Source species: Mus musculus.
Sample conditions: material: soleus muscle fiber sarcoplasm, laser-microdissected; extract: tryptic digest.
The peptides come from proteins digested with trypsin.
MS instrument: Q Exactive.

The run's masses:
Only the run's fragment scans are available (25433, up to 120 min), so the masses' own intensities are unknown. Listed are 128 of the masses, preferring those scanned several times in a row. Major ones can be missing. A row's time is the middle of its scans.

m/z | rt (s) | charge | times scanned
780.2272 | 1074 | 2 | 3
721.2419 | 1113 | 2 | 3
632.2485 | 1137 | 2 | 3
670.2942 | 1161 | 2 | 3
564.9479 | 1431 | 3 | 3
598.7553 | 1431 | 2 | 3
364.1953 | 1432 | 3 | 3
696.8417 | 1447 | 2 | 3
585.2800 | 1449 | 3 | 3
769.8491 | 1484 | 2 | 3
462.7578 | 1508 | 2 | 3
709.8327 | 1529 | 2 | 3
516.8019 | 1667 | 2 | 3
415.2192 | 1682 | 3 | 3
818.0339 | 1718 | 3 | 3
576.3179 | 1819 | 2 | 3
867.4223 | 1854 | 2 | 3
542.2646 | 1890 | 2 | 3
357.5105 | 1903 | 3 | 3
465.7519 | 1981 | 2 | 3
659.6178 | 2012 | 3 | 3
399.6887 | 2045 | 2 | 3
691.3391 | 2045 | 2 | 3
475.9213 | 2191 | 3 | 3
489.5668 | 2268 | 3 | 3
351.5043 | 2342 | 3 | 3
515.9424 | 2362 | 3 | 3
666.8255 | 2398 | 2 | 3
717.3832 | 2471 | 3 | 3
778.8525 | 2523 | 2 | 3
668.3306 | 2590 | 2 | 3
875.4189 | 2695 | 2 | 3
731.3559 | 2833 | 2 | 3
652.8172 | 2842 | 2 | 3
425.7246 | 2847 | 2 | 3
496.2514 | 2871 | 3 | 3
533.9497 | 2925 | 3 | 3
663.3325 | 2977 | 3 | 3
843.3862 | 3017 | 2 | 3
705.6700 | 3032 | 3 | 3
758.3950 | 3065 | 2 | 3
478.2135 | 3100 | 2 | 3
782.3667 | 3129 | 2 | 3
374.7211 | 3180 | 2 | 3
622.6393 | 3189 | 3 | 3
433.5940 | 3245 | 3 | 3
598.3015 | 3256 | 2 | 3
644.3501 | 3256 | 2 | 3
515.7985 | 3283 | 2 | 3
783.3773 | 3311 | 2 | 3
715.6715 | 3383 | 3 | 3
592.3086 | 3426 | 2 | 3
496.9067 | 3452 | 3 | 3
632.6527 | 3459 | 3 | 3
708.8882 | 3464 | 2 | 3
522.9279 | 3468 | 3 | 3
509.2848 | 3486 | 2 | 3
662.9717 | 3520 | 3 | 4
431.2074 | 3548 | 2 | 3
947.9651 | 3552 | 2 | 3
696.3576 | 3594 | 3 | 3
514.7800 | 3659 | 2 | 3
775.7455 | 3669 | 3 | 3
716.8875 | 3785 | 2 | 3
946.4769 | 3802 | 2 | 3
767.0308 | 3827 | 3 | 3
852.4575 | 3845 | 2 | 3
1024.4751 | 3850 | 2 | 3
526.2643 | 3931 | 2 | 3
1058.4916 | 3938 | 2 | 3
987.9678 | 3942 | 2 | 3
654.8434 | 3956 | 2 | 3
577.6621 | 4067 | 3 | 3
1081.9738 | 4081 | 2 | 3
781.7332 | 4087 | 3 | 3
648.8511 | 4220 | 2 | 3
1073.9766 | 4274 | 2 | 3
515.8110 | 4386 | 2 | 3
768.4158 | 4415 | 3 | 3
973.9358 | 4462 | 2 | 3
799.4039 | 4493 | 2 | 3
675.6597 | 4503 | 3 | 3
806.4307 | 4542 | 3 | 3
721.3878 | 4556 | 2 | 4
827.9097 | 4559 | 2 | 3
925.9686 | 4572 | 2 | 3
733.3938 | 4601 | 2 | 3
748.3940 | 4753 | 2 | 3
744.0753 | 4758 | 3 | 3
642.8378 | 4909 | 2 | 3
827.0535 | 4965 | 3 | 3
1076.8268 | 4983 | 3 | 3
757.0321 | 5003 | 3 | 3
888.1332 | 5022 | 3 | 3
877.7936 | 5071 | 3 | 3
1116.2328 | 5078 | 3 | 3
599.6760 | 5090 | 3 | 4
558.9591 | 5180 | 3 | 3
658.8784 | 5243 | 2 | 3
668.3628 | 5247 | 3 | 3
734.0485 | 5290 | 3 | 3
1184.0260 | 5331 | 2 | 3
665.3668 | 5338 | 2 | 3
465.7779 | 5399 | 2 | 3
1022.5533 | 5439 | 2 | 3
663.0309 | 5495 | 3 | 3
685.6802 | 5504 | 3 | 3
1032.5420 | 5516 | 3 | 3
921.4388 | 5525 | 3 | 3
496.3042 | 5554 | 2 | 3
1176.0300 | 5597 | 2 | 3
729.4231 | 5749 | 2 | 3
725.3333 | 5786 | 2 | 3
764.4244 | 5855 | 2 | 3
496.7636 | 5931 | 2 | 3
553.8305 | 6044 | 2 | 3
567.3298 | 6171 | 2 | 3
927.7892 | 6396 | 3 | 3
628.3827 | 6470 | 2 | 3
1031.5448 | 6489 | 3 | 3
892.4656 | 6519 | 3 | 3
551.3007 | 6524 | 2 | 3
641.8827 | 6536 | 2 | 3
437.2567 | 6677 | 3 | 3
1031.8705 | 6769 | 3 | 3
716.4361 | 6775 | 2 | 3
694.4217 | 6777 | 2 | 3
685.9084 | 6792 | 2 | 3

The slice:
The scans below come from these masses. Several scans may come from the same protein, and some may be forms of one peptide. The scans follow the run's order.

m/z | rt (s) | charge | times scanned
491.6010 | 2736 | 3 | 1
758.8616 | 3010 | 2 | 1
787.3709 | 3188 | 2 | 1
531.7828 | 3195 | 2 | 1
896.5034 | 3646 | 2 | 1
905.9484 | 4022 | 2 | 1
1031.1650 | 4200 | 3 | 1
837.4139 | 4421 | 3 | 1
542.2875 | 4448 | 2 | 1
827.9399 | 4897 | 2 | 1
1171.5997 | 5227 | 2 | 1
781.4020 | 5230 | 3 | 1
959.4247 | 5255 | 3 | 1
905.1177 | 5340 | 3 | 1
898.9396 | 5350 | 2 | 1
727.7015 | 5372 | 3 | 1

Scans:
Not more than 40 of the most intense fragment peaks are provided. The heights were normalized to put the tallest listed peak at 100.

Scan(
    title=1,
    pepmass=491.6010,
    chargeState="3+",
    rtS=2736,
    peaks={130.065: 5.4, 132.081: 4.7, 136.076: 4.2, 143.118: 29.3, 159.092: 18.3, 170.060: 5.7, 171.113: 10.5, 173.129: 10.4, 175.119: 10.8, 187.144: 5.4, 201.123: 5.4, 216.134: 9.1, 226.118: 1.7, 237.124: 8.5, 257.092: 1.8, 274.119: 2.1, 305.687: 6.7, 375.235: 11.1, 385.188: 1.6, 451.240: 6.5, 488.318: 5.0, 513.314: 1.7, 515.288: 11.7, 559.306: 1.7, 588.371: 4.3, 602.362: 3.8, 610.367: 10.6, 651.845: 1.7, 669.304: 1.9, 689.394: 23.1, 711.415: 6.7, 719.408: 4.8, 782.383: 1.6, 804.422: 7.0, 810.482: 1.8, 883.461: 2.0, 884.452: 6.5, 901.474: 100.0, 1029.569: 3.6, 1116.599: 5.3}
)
Fragment matches: y1 (175.119) | y3 (375.235) | y4 (488.318) | y5 (602.362) | y6 (689.394) | y7 (804.422) | y8 (901.474) | y8 2+ (451.240) | y9 (1029.569) | y9 2+ (515.288) | y10 (1116.599) | y11 2+ (651.845) | b2 (171.113) | y8-H2O (883.461) | y8-NH3 (884.452) | a2 (143.118) | int. LS-CO (173.129) | int. LS (201.123) | int. SK (216.134) | int. WS (274.119) | immonium W (159.092)
Top candidate: AVWSKPDSNLSIR
Chance of being right: 99%
Next best: nothing close
Source protein: Titin (Ttn, A2ASS6)

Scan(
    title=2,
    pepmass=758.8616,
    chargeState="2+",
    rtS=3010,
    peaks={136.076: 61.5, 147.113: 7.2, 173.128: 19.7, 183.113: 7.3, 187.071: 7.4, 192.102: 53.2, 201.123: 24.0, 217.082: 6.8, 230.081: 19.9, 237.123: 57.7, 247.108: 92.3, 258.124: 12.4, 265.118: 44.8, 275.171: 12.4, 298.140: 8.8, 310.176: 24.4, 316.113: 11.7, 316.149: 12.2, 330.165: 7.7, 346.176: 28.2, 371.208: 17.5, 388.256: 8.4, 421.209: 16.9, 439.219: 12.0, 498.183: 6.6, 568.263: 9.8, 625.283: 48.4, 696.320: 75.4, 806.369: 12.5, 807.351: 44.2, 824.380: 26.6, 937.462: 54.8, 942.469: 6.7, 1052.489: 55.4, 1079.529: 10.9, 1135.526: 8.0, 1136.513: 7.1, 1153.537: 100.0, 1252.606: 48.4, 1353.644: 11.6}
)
Fragment matches: y1 (147.113) | y2 (310.176) | y3 (439.219) | y4 (568.263) | y5 (625.283) | y6 (696.320) | y7 (824.380) | y8 (937.462) | y9 (1052.489) | y10 (1153.537) | y11 (1252.606) | y12 (1353.644) | b2 (265.118) | y3-H2O (421.209) | y7-H2O (806.369) | y7-NH3 (807.351) | y10-H2O (1135.526) | y10-NH3 (1136.513) | b2-H2O (247.108) | b3-H2O (346.176) | a2 (237.123) | int. TV-CO (173.128) | int. TV-H2O (183.113) | int. GE (187.071) | int. TV (201.123) | int. TD (217.082) | int. VTD-H2O (298.140) | int. GEE (316.113) | int. VTD (316.149) | int. TDL (330.165) | immonium Y (136.076)
Top candidate: YTVTDLQAGEEYK
Chance of being right: 99%
Next best: nothing close
Source protein: Titin (Ttn, A2ASS6)

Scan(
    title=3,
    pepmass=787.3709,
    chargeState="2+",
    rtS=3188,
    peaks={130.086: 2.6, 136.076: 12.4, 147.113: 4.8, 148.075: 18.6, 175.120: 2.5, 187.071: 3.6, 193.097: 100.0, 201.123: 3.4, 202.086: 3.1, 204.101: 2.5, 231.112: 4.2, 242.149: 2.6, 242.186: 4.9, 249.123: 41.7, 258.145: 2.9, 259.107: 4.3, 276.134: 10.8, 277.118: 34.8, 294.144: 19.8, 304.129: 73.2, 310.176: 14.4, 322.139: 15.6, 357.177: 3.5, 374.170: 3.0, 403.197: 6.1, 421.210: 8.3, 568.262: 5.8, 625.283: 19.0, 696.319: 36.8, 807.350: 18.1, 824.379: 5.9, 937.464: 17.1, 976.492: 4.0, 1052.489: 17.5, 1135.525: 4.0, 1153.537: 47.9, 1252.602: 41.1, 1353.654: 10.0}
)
Relative to scan 2, the neutral mass is about 57.02 Da heavier. Recurring here: that scan's y5, y6, y7, y8, y9, y10, y11 and y12. Moved by the same mass: that scan's b2 to 322.139.
Fragment matches: y1 (147.113) | y2 (310.176) | y4 (568.262) | y5 (625.283) | y6 (696.319) | y7 (824.379) | y8 (937.464) | y9 (1052.489) | y10 (1153.537) | y11 (1252.602) | y12 (1353.654) | b2 (322.139) | b3 (421.210) | b10 (1135.525) | y1-NH3 (130.086) | y7-NH3 (807.350) | b2-H2O (304.129) | b3-H2O (403.197) | a1 (193.097) | a2 (294.144) | int. GE (187.071) | int. TV (201.123) | int. LQ (242.149) | int. DLQ (357.177) | immonium Y (136.076)
Top candidate: [Carbamidomethyl]-YTVTDLQAGEEYK
Chance of being right: 80%
Next best: nothing close
Source protein: Titin (Ttn, A2ASS6), if the peptide is right

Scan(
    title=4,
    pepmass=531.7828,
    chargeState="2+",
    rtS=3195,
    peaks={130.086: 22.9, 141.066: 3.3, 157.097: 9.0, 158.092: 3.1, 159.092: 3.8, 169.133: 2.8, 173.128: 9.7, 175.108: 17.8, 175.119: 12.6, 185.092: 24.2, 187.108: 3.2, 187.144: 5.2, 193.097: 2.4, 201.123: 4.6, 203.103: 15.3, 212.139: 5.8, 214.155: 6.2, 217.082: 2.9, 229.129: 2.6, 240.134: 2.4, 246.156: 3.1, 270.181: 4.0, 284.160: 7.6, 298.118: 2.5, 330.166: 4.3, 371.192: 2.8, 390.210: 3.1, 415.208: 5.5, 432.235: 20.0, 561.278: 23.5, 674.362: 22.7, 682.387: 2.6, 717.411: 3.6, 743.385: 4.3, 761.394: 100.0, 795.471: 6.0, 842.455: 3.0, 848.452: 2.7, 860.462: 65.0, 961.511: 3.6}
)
Fragment matches: y1 (175.119) | y2 (246.156) | y3 (432.235) | y4 (561.278) | y5 (674.362) | y6 (761.394) | y7 (860.462) | y8 (961.511) | b2 (203.103) | y1-NH3 (158.092) | y2-NH3 (229.129) | y3-NH3 (415.208) | y6-H2O (743.385) | y7-H2O (842.455) | b2-H2O (185.092) | b3-H2O (284.160) | b4-H2O (371.192) | a2 (175.108) | int. TV-CO (173.128) | int. VS (187.108) | int. TV (201.123) | int. SLE (330.166) | immonium W (159.092)
Top candidate: TTVSLEWAR
Chance of being right: 99%
Next best: nothing close
Source protein: Titin (Ttn, A2ASS6)

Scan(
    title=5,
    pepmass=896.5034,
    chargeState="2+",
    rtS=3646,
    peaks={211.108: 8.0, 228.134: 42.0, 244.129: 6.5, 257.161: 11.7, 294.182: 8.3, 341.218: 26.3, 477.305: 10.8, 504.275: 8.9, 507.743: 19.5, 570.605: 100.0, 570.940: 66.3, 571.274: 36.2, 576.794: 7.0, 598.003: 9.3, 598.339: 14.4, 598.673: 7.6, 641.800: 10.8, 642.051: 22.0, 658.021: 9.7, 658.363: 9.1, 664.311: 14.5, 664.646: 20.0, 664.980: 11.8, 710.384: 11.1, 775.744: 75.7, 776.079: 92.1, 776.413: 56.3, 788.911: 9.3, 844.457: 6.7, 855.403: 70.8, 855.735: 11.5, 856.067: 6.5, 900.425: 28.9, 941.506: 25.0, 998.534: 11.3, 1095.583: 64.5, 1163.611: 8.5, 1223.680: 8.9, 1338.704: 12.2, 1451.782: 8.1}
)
Fragment matches: y2 (294.182) | y8 (844.457) | y9 (941.506) | y10 (998.534) | y11 (1095.583) | y12 (1223.680) | y13 (1338.704) | y14 (1451.782) | b2 (228.134) | b3 (341.218) | b2-NH3 (211.108)
Top candidate: VQILDKPGPPGGPIEFK
Chance of being right: 99%
Next best: nothing close
Source protein: Titin (Ttn, A2ASS6)

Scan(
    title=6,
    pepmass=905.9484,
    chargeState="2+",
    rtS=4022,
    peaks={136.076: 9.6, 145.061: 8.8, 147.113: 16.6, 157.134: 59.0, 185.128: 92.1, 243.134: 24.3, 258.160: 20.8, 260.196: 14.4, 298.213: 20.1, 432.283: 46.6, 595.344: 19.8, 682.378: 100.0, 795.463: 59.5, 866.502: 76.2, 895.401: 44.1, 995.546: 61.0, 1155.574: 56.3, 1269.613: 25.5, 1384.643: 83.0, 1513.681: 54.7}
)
Fragment matches: y1 (147.113) | y2 (260.196) | y4 (432.283) | y5 (595.344) | y6 (682.378) | y7 (795.463) | y8 (866.502) | y9 (995.546) | y10 (1155.574) | y11 (1269.613) | y12 (1384.643) | y13 (1513.681) | b2 (185.128) | b3 (298.213) | a2 (157.134) | int. IE (243.134) | immonium Y (136.076)
Top candidate: ALIEDNC[Carbamidomethyl]EALSYTAIK
Chance of being right: 99%
Next best: nothing close
Source protein: Titin (Ttn, A2ASS6)

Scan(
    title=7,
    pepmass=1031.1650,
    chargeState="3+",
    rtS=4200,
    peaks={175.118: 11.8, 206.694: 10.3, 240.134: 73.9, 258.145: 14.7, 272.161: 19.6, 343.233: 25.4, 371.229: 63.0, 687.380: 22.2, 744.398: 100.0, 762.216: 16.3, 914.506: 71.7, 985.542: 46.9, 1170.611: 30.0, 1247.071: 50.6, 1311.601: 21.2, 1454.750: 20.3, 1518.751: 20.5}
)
Fragment matches: y1 (175.118) | y7 (687.380) | y8 (744.398) | y10 (914.506) | y11 (985.542) | y13 (1170.611) | y24 2+ (1247.071) | y25 2+ (1311.601) | b3 (258.145) | b4 (371.229) | b3-H2O (240.134) | a4 (343.233) | int. TGL (272.161)
Top candidate: VTGLVEGNEYEFHVM[Oxidation]AENAAGIGPASGISR
Chance of being right: 90%
Next best: nothing close
Source protein: Titin (Ttn, A2ASS6)

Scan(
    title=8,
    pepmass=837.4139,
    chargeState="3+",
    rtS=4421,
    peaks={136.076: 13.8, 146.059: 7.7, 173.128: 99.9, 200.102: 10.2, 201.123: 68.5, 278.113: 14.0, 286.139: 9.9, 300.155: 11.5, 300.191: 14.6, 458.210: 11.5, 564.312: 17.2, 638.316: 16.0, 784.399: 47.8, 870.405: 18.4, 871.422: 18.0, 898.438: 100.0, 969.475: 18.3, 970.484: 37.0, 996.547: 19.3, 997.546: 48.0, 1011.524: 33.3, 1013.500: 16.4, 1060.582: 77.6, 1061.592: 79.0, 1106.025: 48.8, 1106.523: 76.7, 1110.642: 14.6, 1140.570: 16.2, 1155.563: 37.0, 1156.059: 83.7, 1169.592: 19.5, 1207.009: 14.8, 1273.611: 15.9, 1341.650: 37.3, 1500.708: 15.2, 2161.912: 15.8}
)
Fragment matches: y4 (564.312) | y6 (784.399) | y7 (898.438) | y8 (1011.524) | y9 (1140.570) | y12 (1341.650) | y19 2+ (1106.025) | y20 2+ (1155.563) | b2 (201.123) | b3 (300.191) | b10 (1169.592) | a2 (173.128) | int. WDR (458.210) | immonium Y (136.076) | y19 2+ isotope (1106.523) | y20 2+ isotope (1156.059)
Top candidate: TVVWDRPTVDGGSEINGYFLER
Chance of being right: 90%
Next best: nothing close
Source protein: Titin (Ttn, A2ASS6)

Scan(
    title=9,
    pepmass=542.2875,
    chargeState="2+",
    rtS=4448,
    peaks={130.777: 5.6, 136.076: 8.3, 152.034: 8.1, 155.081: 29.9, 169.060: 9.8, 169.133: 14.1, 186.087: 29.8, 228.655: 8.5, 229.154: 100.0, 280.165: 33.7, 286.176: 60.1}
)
Fragment matches: y2 (229.154) | y3 (286.176) | b2 (186.087) | b2-NH3 (169.060) | int. GP (155.081)
Top candidate: GQSDPVTIGPL
Chance of being right: 80%
Next best: nothing close
Source protein: Titin (Ttn, A2ASS6), if the peptide is right

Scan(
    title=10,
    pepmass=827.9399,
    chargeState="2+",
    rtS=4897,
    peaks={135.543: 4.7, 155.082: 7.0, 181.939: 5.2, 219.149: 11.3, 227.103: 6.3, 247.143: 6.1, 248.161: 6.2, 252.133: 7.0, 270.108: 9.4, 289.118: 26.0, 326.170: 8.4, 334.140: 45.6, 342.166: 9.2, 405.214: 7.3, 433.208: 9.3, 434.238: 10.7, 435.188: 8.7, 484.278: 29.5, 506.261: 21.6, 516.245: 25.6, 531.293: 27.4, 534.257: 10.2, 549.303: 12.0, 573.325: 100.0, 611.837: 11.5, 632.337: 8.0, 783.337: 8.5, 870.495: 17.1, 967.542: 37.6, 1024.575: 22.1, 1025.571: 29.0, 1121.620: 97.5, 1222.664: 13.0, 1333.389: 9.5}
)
Fragment matches: y2 (248.161) | y5 (573.325) | y8 (870.495) | y9 (967.542) | y9 2+ (484.278) | y10 (1024.575) | y11 (1121.620) | y12 (1222.664) | y12 2+ (611.837) | b3 (334.140) | b4 (433.208) | b5 (534.257) | b5-H2O (516.245) | a4 (405.214) | a5 (506.261) | int. PG (155.082) | int. FV-CO (219.149) | int. PE (227.103) | int. FV (247.143) | int. PGP (252.133) | int. PEV (326.170) | int. PGPPSI (549.303)
Top candidate: N[Deamidated]AFVTPGPPSIPEVTK
Chance of being right: 98%
Next best: nothing close
Source protein: Titin (Ttn, A2ASS6)

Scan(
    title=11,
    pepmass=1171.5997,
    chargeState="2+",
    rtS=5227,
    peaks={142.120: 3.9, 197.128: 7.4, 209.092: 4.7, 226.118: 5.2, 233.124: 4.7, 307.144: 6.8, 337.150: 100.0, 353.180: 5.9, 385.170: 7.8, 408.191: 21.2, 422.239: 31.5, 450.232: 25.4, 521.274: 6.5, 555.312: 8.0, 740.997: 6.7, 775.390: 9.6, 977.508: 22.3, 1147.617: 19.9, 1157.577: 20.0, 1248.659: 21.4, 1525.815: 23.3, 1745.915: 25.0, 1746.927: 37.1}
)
Fragment matches: y2 (307.144) | y3 (408.191) | y4 (521.274) | y8 (977.508) | y10 (1147.617) | y11 (1248.659) | y16 (1745.915) | b2-H2O (209.092) | b3-H2O (337.150) | b4-H2O (450.232) | int. PQ (226.118) | int. PTAD (385.170) | y16 isotope (1746.927)
Top candidate: EPQIEPTADLTGITNQLITC[Carbamidomethyl]K
Chance of being right: 90%
Next best: nothing close
Source protein: Titin (Ttn, A2ASS6)

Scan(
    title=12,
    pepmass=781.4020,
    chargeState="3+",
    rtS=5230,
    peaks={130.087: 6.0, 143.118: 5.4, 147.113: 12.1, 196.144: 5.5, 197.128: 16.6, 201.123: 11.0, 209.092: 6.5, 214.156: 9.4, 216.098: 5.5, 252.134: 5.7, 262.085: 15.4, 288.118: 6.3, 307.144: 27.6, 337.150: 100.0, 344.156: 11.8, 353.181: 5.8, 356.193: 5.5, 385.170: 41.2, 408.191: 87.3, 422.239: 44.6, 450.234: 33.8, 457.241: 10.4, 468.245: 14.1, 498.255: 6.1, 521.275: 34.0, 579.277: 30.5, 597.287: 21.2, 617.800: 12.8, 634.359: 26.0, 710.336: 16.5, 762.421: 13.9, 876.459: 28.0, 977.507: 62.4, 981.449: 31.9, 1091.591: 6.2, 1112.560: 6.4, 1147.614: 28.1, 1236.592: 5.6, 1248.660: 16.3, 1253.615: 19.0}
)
Same neutral mass as scan 11, in a different charge state and at about the same time. Recurring here: that scan's y2, y3, y4, y8, y10 and y11.
Fragment matches: y1 (147.113) | y2 (307.144) | y3 (408.191) | y4 (521.275) | y5 (634.359) | y6 (762.421) | y7 (876.459) | y8 (977.507) | y10 (1147.614) | y11 (1248.660) | b4 (468.245) | b5 (597.287) | b9 (981.449) | y1-NH3 (130.087) | y4-H2O 2+ (252.134) | b2-H2O (209.092) | b3-H2O (337.150) | b4-H2O (450.234) | b5-H2O (579.277) | int. TN (216.098) | int. TC[Carbamidomethyl] (262.085) | int. TAD (288.118) | int. TNQ (344.156) | int. NQL (356.193) | int. PTAD (385.170) | int. ITNQ (457.241) | int. PTADL (498.255)
Top candidate: EPQIEPTADLTGITNQLITC[Carbamidomethyl]K
Chance of being right: 99%
Next best: nothing close
Source protein: Titin (Ttn, A2ASS6)

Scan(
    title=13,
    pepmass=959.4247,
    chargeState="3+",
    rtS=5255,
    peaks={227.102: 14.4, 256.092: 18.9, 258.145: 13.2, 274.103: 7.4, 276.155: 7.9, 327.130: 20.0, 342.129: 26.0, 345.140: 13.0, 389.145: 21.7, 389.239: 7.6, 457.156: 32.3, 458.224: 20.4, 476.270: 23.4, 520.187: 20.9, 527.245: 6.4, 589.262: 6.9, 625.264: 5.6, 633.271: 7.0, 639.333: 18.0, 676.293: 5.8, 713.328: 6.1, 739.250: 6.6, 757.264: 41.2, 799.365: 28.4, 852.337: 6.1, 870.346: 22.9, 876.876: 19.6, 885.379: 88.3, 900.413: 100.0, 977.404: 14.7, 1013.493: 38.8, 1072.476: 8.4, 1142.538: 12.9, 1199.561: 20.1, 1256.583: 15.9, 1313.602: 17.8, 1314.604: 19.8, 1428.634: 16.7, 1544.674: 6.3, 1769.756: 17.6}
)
Fragment matches: y2 (276.155) | y3 (389.239) | y4 (476.270) | y5 (639.333) | y6 (799.365) | y7 (900.413) | y8 (1013.493) | y9 (1142.538) | y10 (1199.561) | y11 (1256.583) | y12 (1313.602) | y13 (1428.634) | b3 (274.103) | b4 (345.140) | b5 (458.224) | b6 (589.262) | b7 (676.293) | b9 (977.404) | y2-H2O (258.145) | b3-H2O (256.092) | b4-H2O (327.130) | b10-H2O (1072.476) | int. SWD (389.145) | int. MSWD (520.187) | y12 isotope (1314.604)
Top candidate: ADSAIMSWDIP[Oxidation]EDDGGGEITC[Carbamidomethyl]YSIEK with an M+1 precursor
Chance of being right: 45%
Next best: ADSAIMSW[Oxidation]DIPEDDGGGEITC[Carbamidomethyl]YSIEK with an M+1 precursor (45%)
Source protein: Titin (Ttn, A2ASS6)

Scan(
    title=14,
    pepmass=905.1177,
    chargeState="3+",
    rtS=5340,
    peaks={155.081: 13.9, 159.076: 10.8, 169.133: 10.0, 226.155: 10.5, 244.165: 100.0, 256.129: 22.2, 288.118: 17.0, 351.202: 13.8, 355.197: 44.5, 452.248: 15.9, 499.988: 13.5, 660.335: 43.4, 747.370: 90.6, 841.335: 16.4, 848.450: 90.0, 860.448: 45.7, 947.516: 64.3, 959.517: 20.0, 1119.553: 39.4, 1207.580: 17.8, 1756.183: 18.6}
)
Fragment matches: y2 (244.165) | y5 (660.335) | y6 (747.370) | y7 (860.448) | y8 (959.517) | y9 (1119.553) | b2 (155.081) | b4 (351.202) | b5 (452.248) | b9 (848.450) | b10 (947.516) | y2-H2O (226.155) | y3-H2O (355.197) | int. TG (159.076) | int. TGP (256.129) | int. SAE (288.118)
Top candidate: PGPVTGPIEVSSVSAESC[Carbamidomethyl]VLSWTEPK
Chance of being right: 90%
Next best: nothing close
Source protein: Titin (Ttn, A2ASS6)

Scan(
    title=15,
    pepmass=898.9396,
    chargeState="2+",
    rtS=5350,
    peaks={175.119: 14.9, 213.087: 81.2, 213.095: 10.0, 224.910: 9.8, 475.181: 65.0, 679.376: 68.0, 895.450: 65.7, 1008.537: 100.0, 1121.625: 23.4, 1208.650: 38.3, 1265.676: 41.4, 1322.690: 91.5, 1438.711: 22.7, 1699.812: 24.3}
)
Fragment matches: y1 (175.119) | y5 (679.376) | y7 (895.450) | y8 (1008.537) | y9 (1121.625) | y10 (1208.650) | y11 (1265.676) | y12 (1322.690) | y15 (1699.812) | b2 (213.087) | b4 (475.181)
Top candidate: PDFDGGSIITDYLVER
Chance of being right: 99%
Next best: nothing close
Source protein: Titin (Ttn, A2ASS6)

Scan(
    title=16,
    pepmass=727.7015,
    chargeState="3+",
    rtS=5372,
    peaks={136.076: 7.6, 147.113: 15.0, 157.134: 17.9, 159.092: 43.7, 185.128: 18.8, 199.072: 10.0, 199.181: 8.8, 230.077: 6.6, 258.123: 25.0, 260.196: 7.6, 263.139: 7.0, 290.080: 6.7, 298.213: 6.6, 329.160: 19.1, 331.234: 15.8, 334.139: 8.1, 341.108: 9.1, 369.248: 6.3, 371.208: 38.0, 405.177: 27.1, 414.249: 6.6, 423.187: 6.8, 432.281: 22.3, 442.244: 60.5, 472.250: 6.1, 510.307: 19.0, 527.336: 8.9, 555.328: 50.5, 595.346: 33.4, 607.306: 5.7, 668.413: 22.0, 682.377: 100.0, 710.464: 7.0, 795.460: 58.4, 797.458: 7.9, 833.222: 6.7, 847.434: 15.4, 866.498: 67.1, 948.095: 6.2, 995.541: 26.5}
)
Against scan 6, this peptide measures about 370.20 Da heavier. Shared peaks include scan 6's y1, y2, y4, y5, y6, y7, y8 and y9. Shifted by that mass: that scan's b2 to 555.328 (b5 here), b3 to 668.413 (b6 here).
Fragment matches: y1 (147.113) | y2 (260.196) | y3 (331.234) | y4 (432.281) | y5 (595.346) | y6 (682.377) | y7 (795.460) | y8 (866.498) | y9 (995.541) | b2 (185.128) | b3 (371.208) | b4 (442.244) | b5 (555.328) | b6 (668.413) | b7 (797.458) | a2 (157.134) | a4 (414.249) | a5 (527.336) | int. DN (230.077) | int. AW (258.123) | int. C[Carbamidomethyl]E (290.080) | int. ALI (298.213) | int. AWA (329.160) | int. SYTA (423.187) | immonium Y (136.076) | immonium W (159.092)
Top candidate: LAWALIEDNC[Carbamidomethyl]EALSYTAIK
Chance of being right: 99%
Next best: nothing close
Source protein: Titin (Ttn, A2ASS6)

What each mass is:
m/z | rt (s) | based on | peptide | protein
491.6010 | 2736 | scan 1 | AVWSKPDSNLSIR | Ttn
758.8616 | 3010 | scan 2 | YTVTDLQAGEEYK | Ttn
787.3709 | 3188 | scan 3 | [Carbamidomethyl]-YTVTDLQAGEEYK (uncertain) | Ttn, if the peptide is right
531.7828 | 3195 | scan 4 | TTVSLEWAR | Ttn
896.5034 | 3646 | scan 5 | VQILDKPGPPGGPIEFK | Ttn
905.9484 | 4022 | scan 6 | ALIEDNC[Carbamidomethyl]EALSYTAIK | Ttn
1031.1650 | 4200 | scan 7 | VTGLVEGNEYEFHVM[Oxidation]AENAAGIGPASGISR | Ttn
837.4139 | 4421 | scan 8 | TVVWDRPTVDGGSEINGYFLER | Ttn
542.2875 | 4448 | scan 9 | GQSDPVTIGPL (uncertain) | Ttn, if the peptide is right
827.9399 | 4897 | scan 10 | N[Deamidated]AFVTPGPPSIPEVTK | Ttn
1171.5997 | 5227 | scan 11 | EPQIEPTADLTGITNQLITC[Carbamidomethyl]K | Ttn
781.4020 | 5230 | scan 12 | EPQIEPTADLTGITNQLITC[Carbamidomethyl]K | Ttn
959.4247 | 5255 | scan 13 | ADSAIMSWDIP[Oxidation]EDDGGGEITC[Carbamidomethyl]YSIEK with an M+1 precursor (site uncertain) | Ttn
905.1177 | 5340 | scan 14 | PGPVTGPIEVSSVSAESC[Carbamidomethyl]VLSWTEPK | Ttn
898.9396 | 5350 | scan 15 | PDFDGGSIITDYLVER | Ttn
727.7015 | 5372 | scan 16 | LAWALIEDNC[Carbamidomethyl]EALSYTAIK | Ttn

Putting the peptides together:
- Scans 1, 2, 4, 5, 6, 7, 8, 10, 11, 12, 13, 14, 15 and 16: 13 peptides of Titin (Ttn, A2ASS6). These scans cover residues 28749-28765, 28850-28865, 28872-28893, 29275-29290, 29460-29485, 29886-29904, 30003-30032, 30057-30065, 30102-30114, 30178-30190, 30429-30449 and 30530-30555 of its 35213 residues. Scans 3 and 9 may belong here too.